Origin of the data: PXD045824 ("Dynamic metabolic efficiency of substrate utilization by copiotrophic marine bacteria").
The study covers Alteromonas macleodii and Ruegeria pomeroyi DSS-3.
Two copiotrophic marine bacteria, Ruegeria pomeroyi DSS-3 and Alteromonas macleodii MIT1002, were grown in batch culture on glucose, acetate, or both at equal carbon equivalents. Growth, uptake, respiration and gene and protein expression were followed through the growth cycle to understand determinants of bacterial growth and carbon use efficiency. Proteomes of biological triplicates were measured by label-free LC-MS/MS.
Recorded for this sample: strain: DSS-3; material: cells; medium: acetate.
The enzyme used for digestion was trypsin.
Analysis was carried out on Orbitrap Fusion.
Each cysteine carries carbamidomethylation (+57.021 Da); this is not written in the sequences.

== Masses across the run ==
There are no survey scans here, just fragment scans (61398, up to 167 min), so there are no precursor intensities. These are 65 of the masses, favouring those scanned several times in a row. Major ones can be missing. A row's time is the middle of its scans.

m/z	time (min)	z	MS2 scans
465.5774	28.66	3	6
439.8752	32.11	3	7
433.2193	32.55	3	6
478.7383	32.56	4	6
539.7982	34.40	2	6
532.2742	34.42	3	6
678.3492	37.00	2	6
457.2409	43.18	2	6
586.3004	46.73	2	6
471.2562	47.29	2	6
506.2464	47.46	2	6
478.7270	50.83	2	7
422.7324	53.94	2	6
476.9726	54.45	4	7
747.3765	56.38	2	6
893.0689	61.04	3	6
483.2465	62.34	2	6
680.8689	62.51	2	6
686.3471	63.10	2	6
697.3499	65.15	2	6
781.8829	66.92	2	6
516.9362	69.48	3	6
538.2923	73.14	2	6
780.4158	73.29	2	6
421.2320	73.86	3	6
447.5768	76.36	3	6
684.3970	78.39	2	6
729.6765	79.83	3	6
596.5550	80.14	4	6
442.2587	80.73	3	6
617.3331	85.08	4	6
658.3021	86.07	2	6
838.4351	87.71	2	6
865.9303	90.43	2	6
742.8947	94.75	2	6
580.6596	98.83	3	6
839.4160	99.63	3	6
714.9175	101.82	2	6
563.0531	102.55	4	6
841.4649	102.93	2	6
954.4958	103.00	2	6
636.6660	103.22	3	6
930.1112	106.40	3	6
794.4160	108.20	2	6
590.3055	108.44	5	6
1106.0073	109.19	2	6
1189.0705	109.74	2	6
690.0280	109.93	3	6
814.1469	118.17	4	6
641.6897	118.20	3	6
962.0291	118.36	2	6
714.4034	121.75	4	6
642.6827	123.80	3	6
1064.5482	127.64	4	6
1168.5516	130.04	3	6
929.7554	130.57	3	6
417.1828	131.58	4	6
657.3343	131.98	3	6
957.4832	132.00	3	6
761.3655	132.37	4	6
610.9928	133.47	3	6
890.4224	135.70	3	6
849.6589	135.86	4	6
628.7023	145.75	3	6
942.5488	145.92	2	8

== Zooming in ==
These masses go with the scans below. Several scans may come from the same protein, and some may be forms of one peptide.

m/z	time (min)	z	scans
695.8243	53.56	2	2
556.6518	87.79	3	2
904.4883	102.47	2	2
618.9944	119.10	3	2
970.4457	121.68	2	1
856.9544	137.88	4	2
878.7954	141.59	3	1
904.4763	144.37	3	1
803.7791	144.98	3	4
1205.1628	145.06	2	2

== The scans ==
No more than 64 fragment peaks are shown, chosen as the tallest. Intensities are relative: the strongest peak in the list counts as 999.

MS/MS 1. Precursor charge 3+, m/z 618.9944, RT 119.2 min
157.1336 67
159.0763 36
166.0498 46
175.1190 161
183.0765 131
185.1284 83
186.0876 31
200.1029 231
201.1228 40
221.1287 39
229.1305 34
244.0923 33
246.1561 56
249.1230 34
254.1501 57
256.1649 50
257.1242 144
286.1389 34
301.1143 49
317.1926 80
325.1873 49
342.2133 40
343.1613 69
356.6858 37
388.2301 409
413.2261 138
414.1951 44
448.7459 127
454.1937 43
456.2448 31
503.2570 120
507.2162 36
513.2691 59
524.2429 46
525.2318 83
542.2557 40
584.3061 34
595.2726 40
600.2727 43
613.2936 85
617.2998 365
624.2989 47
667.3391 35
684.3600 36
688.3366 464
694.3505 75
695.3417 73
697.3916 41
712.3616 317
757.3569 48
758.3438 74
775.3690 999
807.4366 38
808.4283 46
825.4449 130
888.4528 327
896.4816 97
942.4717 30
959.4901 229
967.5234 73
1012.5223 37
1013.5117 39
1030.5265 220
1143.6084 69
Plausible peptides:
  AQGLGDAVIAALSANDAAAR - almost certain
What each peak is:
157.1336 67 internal IA-CO
159.0763 36 internal SA
166.0498 46 unknown
175.1190 161 y1+
183.0765 131 b2-NH3+
185.1284 83 internal IA
186.0876 31 internal QG
200.1029 231 b2+
201.1228 40 internal LS
221.1287 39 unknown
229.1305 34 a3+
244.0923 33 internal GDA
246.1561 56 y2+
249.1230 34 unknown
254.1501 57 unknown
256.1649 50 internal IAA
257.1242 144 b3+
286.1389 34 internal LGD
301.1143 49 internal AND
317.1926 80 y3+
325.1873 49 unknown
342.2133 40 unknown
343.1613 69 internal GLGD
356.6858 37 unknown
388.2301 409 y4+
413.2261 138 unknown
414.1951 44 unknown
448.7459 127 unknown
454.1937 43 unknown
456.2448 31 unknown
503.2570 120 y5+
507.2162 36 unknown
513.2691 59 unknown
524.2429 46 b6-H2O+
525.2318 83 b6-NH3+
542.2557 40 b6+
584.3061 34 unknown
595.2726 40 unknown
600.2727 43 y6-NH3+
613.2936 85 b7+
617.2998 365 y6+
624.2989 47 unknown
667.3391 35 unknown
684.3600 36 unknown
688.3366 464 y7+
694.3505 75 b8-H2O+
695.3417 73 b8-NH3+
697.3916 41 unknown
712.3616 317 b8+
757.3569 48 y8-H2O+
758.3438 74 y8-NH3+
775.3690 999 y8+
807.4366 38 b9-H2O+
808.4283 46 unknown
825.4449 130 b9+
888.4528 327 y9+
896.4816 97 b10+
942.4717 30 y10-NH3+
959.4901 229 y10+
967.5234 73 b11+
1012.5223 37 y11-H2O+
1013.5117 39 unknown
1030.5265 220 y11+
1143.6084 69 y12+

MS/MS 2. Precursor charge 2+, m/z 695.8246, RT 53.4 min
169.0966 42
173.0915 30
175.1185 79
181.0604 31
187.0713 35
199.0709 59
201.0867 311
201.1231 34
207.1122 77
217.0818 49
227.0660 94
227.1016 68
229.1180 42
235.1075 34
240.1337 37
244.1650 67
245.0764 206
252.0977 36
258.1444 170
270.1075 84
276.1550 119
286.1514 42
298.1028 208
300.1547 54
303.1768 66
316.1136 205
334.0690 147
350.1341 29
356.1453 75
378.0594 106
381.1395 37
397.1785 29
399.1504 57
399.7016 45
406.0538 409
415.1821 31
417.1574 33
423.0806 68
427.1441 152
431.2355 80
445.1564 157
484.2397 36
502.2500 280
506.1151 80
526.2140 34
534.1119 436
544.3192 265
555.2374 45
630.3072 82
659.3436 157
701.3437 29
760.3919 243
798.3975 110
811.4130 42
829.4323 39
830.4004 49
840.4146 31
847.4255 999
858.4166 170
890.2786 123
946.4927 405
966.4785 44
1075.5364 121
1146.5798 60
Plausible peptides:
  EDAEVSTDLQQR - almost certain
What each peak is:
169.0966 42 unknown
173.0915 30 internal AE-CO
175.1185 79 y1+
181.0604 31 unknown
187.0713 35 internal DA
199.0709 59 unknown
201.0867 311 internal AE
201.1231 34 internal EV-CO
207.1122 77 unknown
217.0818 49 a2+
227.0660 94 b2-H2O+
227.1016 68 unknown
229.1180 42 internal EV
235.1075 34 unknown
240.1337 37 unknown
244.1650 67 unknown
245.0764 206 b2+
252.0977 36 unknown
258.1444 170 unknown
270.1075 84 unknown
276.1550 119 unknown
286.1514 42 y2-NH3+
298.1028 208 b3-H2O+
300.1547 54 internal AEV
303.1768 66 y2+
316.1136 205 b3+
334.0690 147 unknown
350.1341 29 unknown
356.1453 75 unknown
378.0594 106 unknown
381.1395 37 unknown
397.1785 29 unknown
399.1504 57 unknown
399.7016 45 unknown
406.0538 409 unknown
415.1821 31 internal DAEV
417.1574 33 a4+
423.0806 68 unknown
427.1441 152 b4-H2O+
431.2355 80 y3+
445.1564 157 b4+
484.2397 36 unknown
502.2500 280 unknown
506.1151 80 unknown
526.2140 34 b5-H2O+
534.1119 436 unknown
544.3192 265 y4+
555.2374 45 unknown
630.3072 82 unknown
659.3436 157 y5+
701.3437 29 unknown
760.3919 243 y6+
798.3975 110 unknown
811.4130 42 unknown
829.4323 39 unknown
830.4004 49 y7-NH3+
840.4146 31 unknown
847.4255 999 y7+
858.4166 170 unknown
890.2786 123 unknown
946.4927 405 y8+
966.4785 44 unknown
1075.5364 121 y9+
1146.5798 60 y10+

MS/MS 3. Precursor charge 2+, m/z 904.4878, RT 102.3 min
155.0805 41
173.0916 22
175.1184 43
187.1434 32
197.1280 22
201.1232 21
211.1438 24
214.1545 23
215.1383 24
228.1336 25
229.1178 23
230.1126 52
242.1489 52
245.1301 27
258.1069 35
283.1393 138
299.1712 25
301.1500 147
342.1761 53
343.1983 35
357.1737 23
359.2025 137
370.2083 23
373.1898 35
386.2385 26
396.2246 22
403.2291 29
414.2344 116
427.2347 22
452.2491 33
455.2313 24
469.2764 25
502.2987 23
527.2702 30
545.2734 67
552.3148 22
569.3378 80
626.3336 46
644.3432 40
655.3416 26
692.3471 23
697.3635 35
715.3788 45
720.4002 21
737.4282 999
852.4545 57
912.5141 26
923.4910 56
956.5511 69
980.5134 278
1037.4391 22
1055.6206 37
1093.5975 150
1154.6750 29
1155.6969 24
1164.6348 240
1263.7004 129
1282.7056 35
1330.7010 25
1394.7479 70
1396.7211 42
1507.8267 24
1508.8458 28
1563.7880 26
Plausible peptides:
  ATQLMVALGADPAPLPSR - almost certain
What each peak is:
155.0805 41 b2-H2O+
173.0916 22 b2+
175.1184 43 y1+
187.1434 32 unknown
197.1280 22 unknown
201.1232 21 unknown
211.1438 24 internal PL
214.1545 23 unknown
215.1383 24 unknown
228.1336 25 unknown
229.1178 23 unknown
230.1126 52 internal TQ
242.1489 52 unknown
245.1301 27 internal LM
258.1069 35 unknown
283.1393 138 b3-H2O+
299.1712 25 unknown
301.1500 147 b3+
342.1761 53 y3-NH3+
343.1983 35 internal TQL
357.1737 23 internal LGAD
359.2025 137 y3+
370.2083 23 unknown
373.1898 35 internal QLM
386.2385 26 a4+
396.2246 22 b4-H2O+
403.2291 29 unknown
414.2344 116 b4+
427.2347 22 unknown
452.2491 33 unknown
455.2313 24 unknown
469.2764 25 unknown
502.2987 23 unknown
527.2702 30 unknown
545.2734 67 b5+
552.3148 22 y5-NH3+
569.3378 80 y5+
626.3336 46 b6-H2O+
644.3432 40 b6+
655.3416 26 unknown
692.3471 23 unknown
697.3635 35 b7-H2O+
715.3788 45 b7+
720.4002 21 y7-NH3+
737.4282 999 y7+
852.4545 57 y8+
912.5141 26 unknown
923.4910 56 y9+
956.5511 69 unknown
980.5134 278 y10+
1037.4391 22 unknown
1055.6206 37 unknown
1093.5975 150 y11+
1154.6750 29 unknown
1155.6969 24 unknown
1164.6348 240 y12+
1263.7004 129 y13+
1282.7056 35 unknown
1330.7010 25 unknown
1394.7479 70 y14+
1396.7211 42 unknown
1507.8267 24 y15+
1508.8458 28 unknown
1563.7880 26 unknown
Likely interfering peptide: AAVQEGVVVGGGVALVQAGK (2+, m/z 905.01): 242.15 (b3+) | 370.21 (b4+) | 403.23 (y4+) | 502.30 (y5+) | 655.34 (b7+) | 956.55 (y11+) | 1055.62 (y12+)

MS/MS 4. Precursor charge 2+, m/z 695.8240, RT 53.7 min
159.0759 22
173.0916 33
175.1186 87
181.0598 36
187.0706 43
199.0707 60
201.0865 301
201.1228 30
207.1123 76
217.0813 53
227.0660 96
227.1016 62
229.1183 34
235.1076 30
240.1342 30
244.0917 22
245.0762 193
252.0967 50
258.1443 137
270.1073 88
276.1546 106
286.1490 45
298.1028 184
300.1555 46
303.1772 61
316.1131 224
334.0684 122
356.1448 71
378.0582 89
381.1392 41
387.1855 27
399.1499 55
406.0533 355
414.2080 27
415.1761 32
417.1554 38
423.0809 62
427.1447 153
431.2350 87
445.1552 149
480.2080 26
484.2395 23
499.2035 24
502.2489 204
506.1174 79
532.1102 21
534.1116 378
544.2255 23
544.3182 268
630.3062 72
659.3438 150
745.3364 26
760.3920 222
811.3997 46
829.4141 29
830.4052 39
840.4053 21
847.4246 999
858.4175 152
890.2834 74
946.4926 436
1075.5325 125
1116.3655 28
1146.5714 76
The same precursor as scan 2 and at about the same time. Recurring here: scan 2's y3+, y4+, y5+, y6+, y7+, y8+, y9+ and y10+.
Plausible peptides:
  EDAEVSTDLQQR - almost certain
What each peak is:
159.0759 22 internal DA-CO
173.0916 33 internal AE-CO
175.1186 87 y1+
181.0598 36 unknown
187.0706 43 internal DA
199.0707 60 unknown
201.0865 301 internal AE
201.1228 30 internal EV-CO
207.1123 76 unknown
217.0813 53 a2+
227.0660 96 b2-H2O+
227.1016 62 unknown
229.1183 34 internal EV
235.1076 30 unknown
240.1342 30 unknown
244.0917 22 unknown
245.0762 193 b2+
252.0967 50 unknown
258.1443 137 unknown
270.1073 88 unknown
276.1546 106 unknown
286.1490 45 y2-NH3+
298.1028 184 b3-H2O+
300.1555 46 internal AEV
303.1772 61 y2+
316.1131 224 b3+
334.0684 122 unknown
356.1448 71 unknown
378.0582 89 unknown
381.1392 41 unknown
387.1855 27 internal AEVS
399.1499 55 unknown
406.0533 355 unknown
414.2080 27 y3-NH3+
415.1761 32 unknown
417.1554 38 unknown
423.0809 62 unknown
427.1447 153 b4-H2O+
431.2350 87 y3+
445.1552 149 b4+
480.2080 26 unknown
484.2395 23 unknown
499.2035 24 unknown
502.2489 204 unknown
506.1174 79 unknown
532.1102 21 unknown
534.1116 378 unknown
544.2255 23 b5+
544.3182 268 y4+
630.3062 72 unknown
659.3438 150 y5+
745.3364 26 unknown
760.3920 222 y6+
811.3997 46 unknown
829.4141 29 y7-H2O+
830.4052 39 y7-NH3+
840.4053 21 unknown
847.4246 999 y7+
858.4175 152 unknown
890.2834 74 unknown
946.4926 436 y8+
1075.5325 125 y9+
1116.3655 28 unknown
1146.5714 76 y10+

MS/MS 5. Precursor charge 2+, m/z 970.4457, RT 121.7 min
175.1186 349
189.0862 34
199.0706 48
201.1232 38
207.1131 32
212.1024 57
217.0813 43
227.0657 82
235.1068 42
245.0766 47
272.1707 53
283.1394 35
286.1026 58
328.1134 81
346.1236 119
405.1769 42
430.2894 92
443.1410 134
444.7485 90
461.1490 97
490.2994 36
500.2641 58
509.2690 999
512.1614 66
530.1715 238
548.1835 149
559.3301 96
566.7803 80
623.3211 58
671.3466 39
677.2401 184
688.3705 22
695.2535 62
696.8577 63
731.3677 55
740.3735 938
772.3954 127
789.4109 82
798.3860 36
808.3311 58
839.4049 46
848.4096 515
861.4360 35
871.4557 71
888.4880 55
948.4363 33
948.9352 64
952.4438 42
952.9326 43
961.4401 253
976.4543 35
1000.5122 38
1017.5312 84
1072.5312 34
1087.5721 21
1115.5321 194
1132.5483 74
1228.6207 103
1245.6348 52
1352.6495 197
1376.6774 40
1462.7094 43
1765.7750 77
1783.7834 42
Plausible peptides:
  [+42.0106]-SDTDSFIDEVTEEVRR - almost certain
What each peak is:
175.1186 349 y1+
189.0862 34 unknown
199.0706 48 unknown
201.1232 38 internal VT
207.1131 32 internal SF-CO
212.1024 57 unknown
217.0813 43 a2+
227.0657 82 b2-H2O+
235.1068 42 internal SF
245.0766 47 b2+
272.1707 53 unknown
283.1394 35 unknown
286.1026 58 unknown
328.1134 81 b3-H2O+
346.1236 119 b3+
405.1769 42 unknown
430.2894 92 y3+
443.1410 134 b4-H2O+
444.7485 90 unknown
461.1490 97 b4+
490.2994 36 unknown
500.2641 58 y8-H2O++
509.2690 999 y8++
512.1614 66 unknown
530.1715 238 b5-H2O+
548.1835 149 b5+
559.3301 96 y4+
566.7803 80 y9++
623.3211 58 y10++
671.3466 39 y5-NH3+
677.2401 184 b6-H2O+
688.3705 22 y5+
695.2535 62 b6+
696.8577 63 y11++
731.3677 55 y12-H2O++
740.3735 938 y12++
772.3954 127 y6-NH3+
789.4109 82 y6+
798.3860 36 unknown
808.3311 58 b7+
839.4049 46 y14-H2O++
848.4096 515 y14++
861.4360 35 unknown
871.4557 71 y7-NH3+
888.4880 55 y7+
948.4363 33 unknown
948.9352 64 unknown
952.4438 42 unknown
952.9326 43 unknown
961.4401 253 p-H2O++
976.4543 35 unknown
1000.5122 38 y8-NH3+
1017.5312 84 y8+
1072.5312 34 unknown
1087.5721 21 unknown
1115.5321 194 y9-NH3+
1132.5483 74 y9+
1228.6207 103 y10-NH3+
1245.6348 52 y10+
1352.6495 197 unknown
1376.6774 40 unknown
1462.7094 43 y12-NH3+
1765.7750 77 b15+
1783.7834 42 unknown

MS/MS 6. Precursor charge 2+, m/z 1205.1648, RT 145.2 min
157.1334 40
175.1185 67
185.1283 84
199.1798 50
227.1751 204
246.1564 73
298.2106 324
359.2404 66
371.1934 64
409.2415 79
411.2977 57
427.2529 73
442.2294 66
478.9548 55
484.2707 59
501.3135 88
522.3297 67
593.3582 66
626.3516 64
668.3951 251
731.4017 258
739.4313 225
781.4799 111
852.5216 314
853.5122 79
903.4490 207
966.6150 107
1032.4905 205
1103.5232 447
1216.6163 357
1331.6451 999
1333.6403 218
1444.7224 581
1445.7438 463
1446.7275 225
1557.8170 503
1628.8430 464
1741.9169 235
Plausible peptides:
  LLALEQLALIDIAEGDTEAALAR - almost certain
What each peak is:
157.1334 40 internal LA-CO
175.1185 67 y1+
185.1283 84 internal LA
199.1798 50 a2+
227.1751 204 b2+
246.1564 73 y2+
298.2106 324 b3+
359.2404 66 y3+
371.1934 64 internal LEQ
409.2415 79 unknown
411.2977 57 b4+
427.2529 73 internal LALE
442.2294 66 internal ALEQ
478.9548 55 unknown
484.2707 59 unknown
501.3135 88 y5+
522.3297 67 b5-H2O+
593.3582 66 unknown
626.3516 64 unknown
668.3951 251 b6+
731.4017 258 y7+
739.4313 225 unknown
781.4799 111 b7+
852.5216 314 b8+
853.5122 79 unknown
903.4490 207 y9+
966.6150 107 unknown
1032.4905 205 y10+
1103.5232 447 y11+
1216.6163 357 y12+
1331.6451 999 y13+
1333.6403 218 unknown
1444.7224 581 y14+
1445.7438 463 unknown
1446.7275 225 unknown
1557.8170 503 y15+
1628.8430 464 y16+
1741.9169 235 y17+

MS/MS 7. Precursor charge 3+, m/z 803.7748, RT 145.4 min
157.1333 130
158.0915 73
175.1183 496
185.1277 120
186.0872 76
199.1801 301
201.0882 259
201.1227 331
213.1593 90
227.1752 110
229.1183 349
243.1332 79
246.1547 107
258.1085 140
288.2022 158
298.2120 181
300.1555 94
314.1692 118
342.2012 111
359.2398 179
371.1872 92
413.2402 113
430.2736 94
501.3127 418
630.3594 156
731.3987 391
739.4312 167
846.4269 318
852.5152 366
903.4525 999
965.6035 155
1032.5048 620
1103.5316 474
Same neutral mass as scan 6, in a different charge state and at about the same time. Shared peaks include scan 6's y1+, y2+, y3+, y5+, y7+, y9+, y10+ and y11+.
Plausible peptides:
  LLALEQLALIDIAEGDTEAALAR - almost certain
What each peak is:
157.1333 130 internal LA-CO
158.0915 73 y1-NH3+
175.1183 496 y1+
185.1277 120 internal LA
186.0872 76 unknown
199.1801 301 a2+
201.0882 259 internal AE
201.1227 331 internal ID-CO
213.1593 90 unknown
227.1752 110 b2+
229.1183 349 internal ID
243.1332 79 internal LE
246.1547 107 y2+
258.1085 140 internal EQ
288.2022 158 unknown
298.2120 181 b3+
300.1555 94 internal DIA
314.1692 118 internal ALE
342.2012 111 internal LID
359.2398 179 y3+
371.1872 92 unknown
413.2402 113 internal ALID
430.2736 94 y4+
501.3127 418 y5+
630.3594 156 y6+
731.3987 391 y7+
739.4312 167 unknown
846.4269 318 y8+
852.5152 366 b8+
903.4525 999 y9+
965.6035 155 b9+
1032.5048 620 y10+
1103.5316 474 y11+

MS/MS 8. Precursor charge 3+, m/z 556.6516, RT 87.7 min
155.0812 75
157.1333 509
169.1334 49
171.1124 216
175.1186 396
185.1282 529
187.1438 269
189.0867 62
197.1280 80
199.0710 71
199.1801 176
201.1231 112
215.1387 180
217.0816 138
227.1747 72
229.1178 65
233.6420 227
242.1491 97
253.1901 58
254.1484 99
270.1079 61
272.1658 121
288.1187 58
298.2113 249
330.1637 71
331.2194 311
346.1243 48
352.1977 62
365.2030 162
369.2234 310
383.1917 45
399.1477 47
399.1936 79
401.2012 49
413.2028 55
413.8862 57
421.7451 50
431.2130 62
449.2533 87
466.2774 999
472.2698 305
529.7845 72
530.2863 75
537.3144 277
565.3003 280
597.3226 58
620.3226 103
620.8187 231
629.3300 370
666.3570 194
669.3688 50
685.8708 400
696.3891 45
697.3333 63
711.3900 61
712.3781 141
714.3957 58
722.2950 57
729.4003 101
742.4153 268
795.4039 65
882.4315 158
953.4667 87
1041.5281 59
Plausible peptides:
  ALLLQADTLPVSDRR - almost certain
What each peak is:
155.0812 75 unknown
157.1333 509 a2+
169.1334 49 internal PV-CO
171.1124 216 unknown
175.1186 396 y1+
185.1282 529 b2+
187.1438 269 internal TL-CO
189.0867 62 internal DT-CO
197.1280 80 internal PV
199.0710 71 internal DT-H2O
199.1801 176 internal LL-CO
201.1231 112 unknown
215.1387 180 internal TL
217.0816 138 internal DT
227.1747 72 internal LL
229.1178 65 unknown
233.6420 227 unknown
242.1491 97 internal LQ
253.1901 58 unknown
254.1484 99 unknown
270.1079 61 internal ADT-H2O
272.1658 121 unknown
288.1187 58 internal ADT
298.2113 249 b3+
330.1637 71 internal DTL
331.2194 311 y2+
346.1243 48 unknown
352.1977 62 unknown
365.2030 162 y6++
369.2234 310 unknown
383.1917 45 unknown
399.1477 47 unknown
399.1936 79 unknown
401.2012 49 internal ADTL
413.2028 55 unknown
413.8862 57 unknown
421.7451 50 y7++
431.2130 62 unknown
449.2533 87 unknown
466.2774 999 unknown
472.2698 305 y8++
529.7845 72 y9++
530.2863 75 y9++ isotope
537.3144 277 unknown
565.3003 280 y10++
597.3226 58 unknown
620.3226 103 y11-H2O++
620.8187 231 y11-NH3++
629.3300 370 y11++
666.3570 194 unknown
669.3688 50 unknown
685.8708 400 y12++
696.3891 45 unknown
697.3333 63 unknown
711.3900 61 y6-H2O+
712.3781 141 y6-NH3+
714.3957 58 unknown
722.2950 57 unknown
729.4003 101 y6+
742.4153 268 y13++
795.4039 65 unknown
882.4315 158 unknown
953.4667 87 unknown
1041.5281 59 y9-NH3+
Likely interfering peptide: AVTLTDLASEEAPPPR (3+, m/z 556.29): 171.11 (b2+) | 369.22 (y3+) | 466.28 (y4+) | 537.31 (y5+) | 666.36 (y6+) | 795.40 (y7+) | 882.43 (y8+) | 953.47 (y9+)

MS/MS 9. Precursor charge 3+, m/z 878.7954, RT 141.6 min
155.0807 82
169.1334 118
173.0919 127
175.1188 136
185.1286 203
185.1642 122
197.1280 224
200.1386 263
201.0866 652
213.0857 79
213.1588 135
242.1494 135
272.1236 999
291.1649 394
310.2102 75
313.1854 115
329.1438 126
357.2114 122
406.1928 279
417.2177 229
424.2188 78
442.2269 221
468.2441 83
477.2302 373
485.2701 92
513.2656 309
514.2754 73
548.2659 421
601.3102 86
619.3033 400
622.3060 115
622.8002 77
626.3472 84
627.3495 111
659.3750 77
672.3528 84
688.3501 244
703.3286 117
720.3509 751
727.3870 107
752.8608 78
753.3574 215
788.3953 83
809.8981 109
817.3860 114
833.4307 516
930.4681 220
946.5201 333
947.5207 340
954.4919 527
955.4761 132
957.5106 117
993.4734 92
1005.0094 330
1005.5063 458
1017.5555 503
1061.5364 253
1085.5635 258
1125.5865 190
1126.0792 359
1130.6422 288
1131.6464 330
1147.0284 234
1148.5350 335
Plausible peptides:
  AEALGAITPDSTGGAAVLALLTAAADSGK + a sodium ion in place of a proton (+21.982 Da) (site open) - highly likely
What each peak is:
155.0807 82 unknown
169.1334 118 unknown
173.0919 127 a2+
175.1188 136 unknown
185.1286 203 internal AL
185.1642 122 internal VL-CO
197.1280 224 unknown
200.1386 263 unknown
201.0866 652 b2+
213.0857 79 unknown
213.1588 135 internal VL
242.1494 135 internal ALG
272.1236 999 b3+
291.1649 394 y3+
310.2102 75 unknown
313.1854 115 internal ALGA
329.1438 126 internal AAAD
357.2114 122 internal LTAA
406.1928 279 y4+
417.2177 229 y9++
424.2188 78 b5-H2O+
442.2269 221 b5+
468.2441 83 unknown
477.2302 373 y5+
485.2701 92 a6+
513.2656 309 b6+
514.2754 73 unknown
548.2659 421 y6+
601.3102 86 unknown
619.3033 400 y7+
622.3060 115 unknown
622.8002 77 unknown
626.3472 84 b7+
627.3495 111 unknown
659.3750 77 unknown
672.3528 84 unknown
688.3501 244 unknown
703.3286 117 y8-NH3+
720.3509 751 y8+
727.3870 107 unknown
752.8608 78 unknown
753.3574 215 unknown
788.3953 83 unknown
809.8981 109 unknown
817.3860 114 unknown
833.4307 516 y9+
930.4681 220 unknown
946.5201 333 y10+
947.5207 340 y10+ isotope
954.4919 527 y21++
955.4761 132 unknown
957.5106 117 unknown
993.4734 92 unknown
1005.0094 330 y22++
1005.5063 458 y22++ isotope
1017.5555 503 y11+
1061.5364 253 unknown
1085.5635 258 unknown
1125.5865 190 y25++
1126.0792 359 y25++ isotope
1130.6422 288 y12+
1131.6464 330 y12+ isotope
1147.0284 234 unknown
1148.5350 335 unknown

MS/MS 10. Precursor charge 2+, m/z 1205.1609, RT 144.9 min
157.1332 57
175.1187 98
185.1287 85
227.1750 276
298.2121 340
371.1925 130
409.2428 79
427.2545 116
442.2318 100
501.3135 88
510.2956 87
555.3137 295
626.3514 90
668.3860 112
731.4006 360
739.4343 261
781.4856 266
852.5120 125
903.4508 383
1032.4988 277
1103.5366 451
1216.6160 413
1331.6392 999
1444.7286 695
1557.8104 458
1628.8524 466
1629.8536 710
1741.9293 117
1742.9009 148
The same neutral mass as scan 7, in a different charge state and at about the same time. Recurring here: scan 7's b3+, b8+, y1+, y5+, y7+, y9+, y10+ and y11+.
Plausible peptides:
  LLALEQLALIDIAEGDTEAALAR - almost certain
What each peak is:
157.1332 57 internal LA-CO
175.1187 98 y1+
185.1287 85 internal LA
227.1750 276 b2+
298.2121 340 b3+
371.1925 130 internal LEQ
409.2428 79 unknown
427.2545 116 internal LALE
442.2318 100 internal ALEQ
501.3135 88 y5+
510.2956 87 unknown
555.3137 295 unknown
626.3514 90 unknown
668.3860 112 unknown
731.4006 360 y7+
739.4343 261 unknown
781.4856 266 b7+
852.5120 125 b8+
903.4508 383 y9+
1032.4988 277 y10+
1103.5366 451 y11+
1216.6160 413 y12+
1331.6392 999 y13+
1444.7286 695 y14+
1557.8104 458 y15+
1628.8524 466 y16+
1629.8536 710 y16+ isotope
1741.9293 117 y17+
1742.9009 148 unknown

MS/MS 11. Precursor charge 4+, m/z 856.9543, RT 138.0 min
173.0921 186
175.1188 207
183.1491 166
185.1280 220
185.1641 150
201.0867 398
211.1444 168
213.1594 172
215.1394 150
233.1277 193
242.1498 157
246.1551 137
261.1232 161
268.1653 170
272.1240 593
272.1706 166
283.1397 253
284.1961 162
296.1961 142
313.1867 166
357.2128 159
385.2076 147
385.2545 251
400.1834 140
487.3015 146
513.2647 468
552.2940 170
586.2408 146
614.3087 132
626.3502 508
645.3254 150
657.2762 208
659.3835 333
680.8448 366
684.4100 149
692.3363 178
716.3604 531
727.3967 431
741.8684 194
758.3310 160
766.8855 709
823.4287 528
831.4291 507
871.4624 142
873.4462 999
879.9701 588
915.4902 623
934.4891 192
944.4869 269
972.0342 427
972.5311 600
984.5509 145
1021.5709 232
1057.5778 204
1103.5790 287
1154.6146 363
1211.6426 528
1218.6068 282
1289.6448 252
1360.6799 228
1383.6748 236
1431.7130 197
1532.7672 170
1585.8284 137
Against scan 9, this peptide measures about 790.42 Da heavier. The peaks in common include that scan's b2+, b3+, b6+ and b7+.
Plausible peptides:
  AEALGAITPDSTGGAAVLALLTAAADSGKGDTAAAVAR - almost certain
What each peak is:
173.0921 186 a2+
175.1188 207 y1+
183.1491 166 unknown
185.1280 220 internal AL
185.1641 150 unknown
201.0867 398 b2+
211.1444 168 unknown
213.1594 172 unknown
215.1394 150 internal IT
233.1277 193 unknown
242.1498 157 internal ALG
246.1551 137 y2+
261.1232 161 unknown
268.1653 170 unknown
272.1240 593 b3+
272.1706 166 unknown
283.1397 253 unknown
284.1961 162 internal AVL
296.1961 142 unknown
313.1867 166 internal ALGA
357.2128 159 a4+
385.2076 147 b4+
385.2545 251 unknown
400.1834 140 unknown
487.3015 146 y5+
513.2647 468 b6+
552.2940 170 y12++
586.2408 146 unknown
614.3087 132 unknown
626.3502 508 b7+
645.3254 150 y14++
657.2762 208 unknown
659.3835 333 y7+
680.8448 366 y15++
684.4100 149 unknown
692.3363 178 unknown
716.3604 531 y16++
727.3967 431 b8+
741.8684 194 unknown
758.3310 160 unknown
766.8855 709 y17++
823.4287 528 y18++
831.4291 507 y9+
871.4624 142 y19-NH3++
873.4462 999 unknown
879.9701 588 y19++
915.4902 623 y20++
934.4891 192 unknown
944.4869 269 unknown
972.0342 427 y21++
972.5311 600 y21++ isotope
984.5509 145 unknown
1021.5709 232 y22++
1057.5778 204 unknown
1103.5790 287 y12+
1154.6146 363 unknown
1211.6426 528 unknown
1218.6068 282 y13+
1289.6448 252 y14+
1360.6799 228 y15+
1383.6748 236 b16+
1431.7130 197 y16+
1532.7672 170 y17+
1585.8284 137 unknown
Likely interfering peptide: VLTIGFAPGQPYLGPLAPEFDIPR (3+, m/z 856.80): 213.16 (b2+) | 272.17 (y2+) | 385.25 (y3+) | 873.45 (y7+) | 944.49 (y8+) | 984.55 (b10+) | 1154.61 (y10+) | 1211.64 (y11+)

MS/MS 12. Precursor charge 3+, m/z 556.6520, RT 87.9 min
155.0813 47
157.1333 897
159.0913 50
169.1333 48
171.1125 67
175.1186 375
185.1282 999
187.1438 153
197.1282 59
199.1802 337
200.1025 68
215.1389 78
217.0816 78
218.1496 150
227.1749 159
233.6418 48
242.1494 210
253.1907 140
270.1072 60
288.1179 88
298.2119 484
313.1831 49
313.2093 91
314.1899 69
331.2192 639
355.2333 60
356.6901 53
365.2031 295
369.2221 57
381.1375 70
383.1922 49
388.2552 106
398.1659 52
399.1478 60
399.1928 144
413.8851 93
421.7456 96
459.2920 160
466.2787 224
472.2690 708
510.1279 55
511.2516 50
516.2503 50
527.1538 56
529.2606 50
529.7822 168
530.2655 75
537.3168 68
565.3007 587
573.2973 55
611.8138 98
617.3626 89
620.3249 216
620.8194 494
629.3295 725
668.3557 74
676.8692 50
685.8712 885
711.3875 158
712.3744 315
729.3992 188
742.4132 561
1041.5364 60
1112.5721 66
Same precursor as scan 8 and at about the same time. Recurring here: that scan's y6++, y7++, y8++, y9++, y10++, y11++, y12++ and y13++.
Plausible peptides:
  ALLLQADTLPVSDRR - almost certain
What each peak is:
155.0813 47 unknown
157.1333 897 a2+
159.0913 50 unknown
169.1333 48 internal PV-CO
171.1125 67 unknown
175.1186 375 y1+
185.1282 999 b2+
187.1438 153 internal TL-CO
197.1282 59 internal PV
199.1802 337 internal LL-CO
200.1025 68 internal QA
215.1389 78 internal TL
217.0816 78 internal DT
218.1496 150 unknown
227.1749 159 internal LL
233.6418 48 unknown
242.1494 210 internal LQ
253.1907 140 unknown
270.1072 60 internal ADT-H2O
288.1179 88 internal ADT
298.2119 484 b3+
313.1831 49 unknown
313.2093 91 y2-H2O+
314.1899 69 y2-NH3+
331.2192 639 y2+
355.2333 60 internal LLQ
356.6901 53 y6-NH3++
365.2031 295 y6++
369.2221 57 unknown
381.1375 70 unknown
383.1922 49 unknown
388.2552 106 unknown
398.1659 52 unknown
399.1478 60 unknown
399.1928 144 unknown
413.8851 93 unknown
421.7456 96 y7++
459.2920 160 unknown
466.2787 224 unknown
472.2690 708 y8++
510.1279 55 unknown
511.2516 50 unknown
516.2503 50 y4-NH3+
527.1538 56 unknown
529.2606 50 unknown
529.7822 168 y9++
530.2655 75 unknown
537.3168 68 unknown
565.3007 587 y10++
573.2973 55 unknown
611.8138 98 unknown
617.3626 89 unknown
620.3249 216 y11-H2O++
620.8194 494 y11-NH3++
629.3295 725 y11++
668.3557 74 unknown
676.8692 50 y12-H2O++
685.8712 885 y12++
711.3875 158 y6-H2O+
712.3744 315 y6-NH3+
729.3992 188 y6+
742.4132 561 y13++
1041.5364 60 y9-NH3+
1112.5721 66 y10-NH3+

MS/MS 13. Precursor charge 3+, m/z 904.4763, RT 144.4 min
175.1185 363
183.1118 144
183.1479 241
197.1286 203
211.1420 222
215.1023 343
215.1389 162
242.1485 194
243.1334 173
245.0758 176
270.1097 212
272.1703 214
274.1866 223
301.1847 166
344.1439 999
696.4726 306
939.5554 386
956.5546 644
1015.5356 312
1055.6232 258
Plausible peptides:
  VDEIPEPGDFFTAQLLNEPLLVVR - highly likely
What each peak is:
175.1185 363 y1+
183.1118 144 unknown
183.1479 241 internal IP-CO
197.1286 203 unknown
211.1420 222 internal IP
215.1023 343 b2+
215.1389 162 internal EI-CO
242.1485 194 internal QL
243.1334 173 internal EI
245.0758 176 internal DE
270.1097 212 internal PGD
272.1703 214 unknown
274.1866 223 y2+
301.1847 166 unknown
344.1439 999 b3+
696.4726 306 y6+
939.5554 386 y8+
956.5546 644 unknown
1015.5356 312 unknown
1055.6232 258 unknown

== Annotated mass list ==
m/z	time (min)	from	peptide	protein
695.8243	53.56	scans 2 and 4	EDAEVSTDLQQR	Tetratricopeptide repeat-like domain-containing protein (Q5LR02)
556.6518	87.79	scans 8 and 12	ALLLQADTLPVSDRR	Tetratricopeptide repeat-like domain-containing protein (Q5LR02)
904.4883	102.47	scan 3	ATQLMVALGADPAPLPSR	Tetratricopeptide repeat-like domain-containing protein (Q5LR02)
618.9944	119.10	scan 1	AQGLGDAVIAALSANDAAAR	Tetratricopeptide repeat-like domain-containing protein (Q5LR02)
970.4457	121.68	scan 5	[+42.0106]-SDTDSFIDEVTEEVRR	Tetratricopeptide repeat-like domain-containing protein (Q5LR02)
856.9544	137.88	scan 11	AEALGAITPDSTGGAAVLALLTAAADSGKGDTAAAVAR	Tetratricopeptide repeat-like domain-containing protein (Q5LR02)
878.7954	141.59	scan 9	AEALGAITPDSTGGAAVLALLTAAADSGK, carrying a sodium ion in place of a proton (+21.982 Da) at an undetermined site	Tetratricopeptide repeat-like domain-containing protein (Q5LR02)
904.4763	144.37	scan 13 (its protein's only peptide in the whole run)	VDEIPEPGDFFTAQLLNEPLLVVR	Rieske 2Fe-2S domain protein (Q5LM85) (rests on one peptide)
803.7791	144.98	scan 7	LLALEQLALIDIAEGDTEAALAR	Tetratricopeptide repeat-like domain-containing protein (Q5LR02)
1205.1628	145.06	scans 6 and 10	LLALEQLALIDIAEGDTEAALAR	Tetratricopeptide repeat-like domain-containing protein (Q5LR02)

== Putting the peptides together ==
- Scans 1, 2, 3, 4, 5, 6, 7, 8, 9, 10, 11 and 12: 8 peptides of Tetratricopeptide repeat-like domain-containing protein (SPO2330, Q5LR02). These scans cover residues 37-52, 91-148, 170-184, 199-221 and 227-256 of its 258 residues.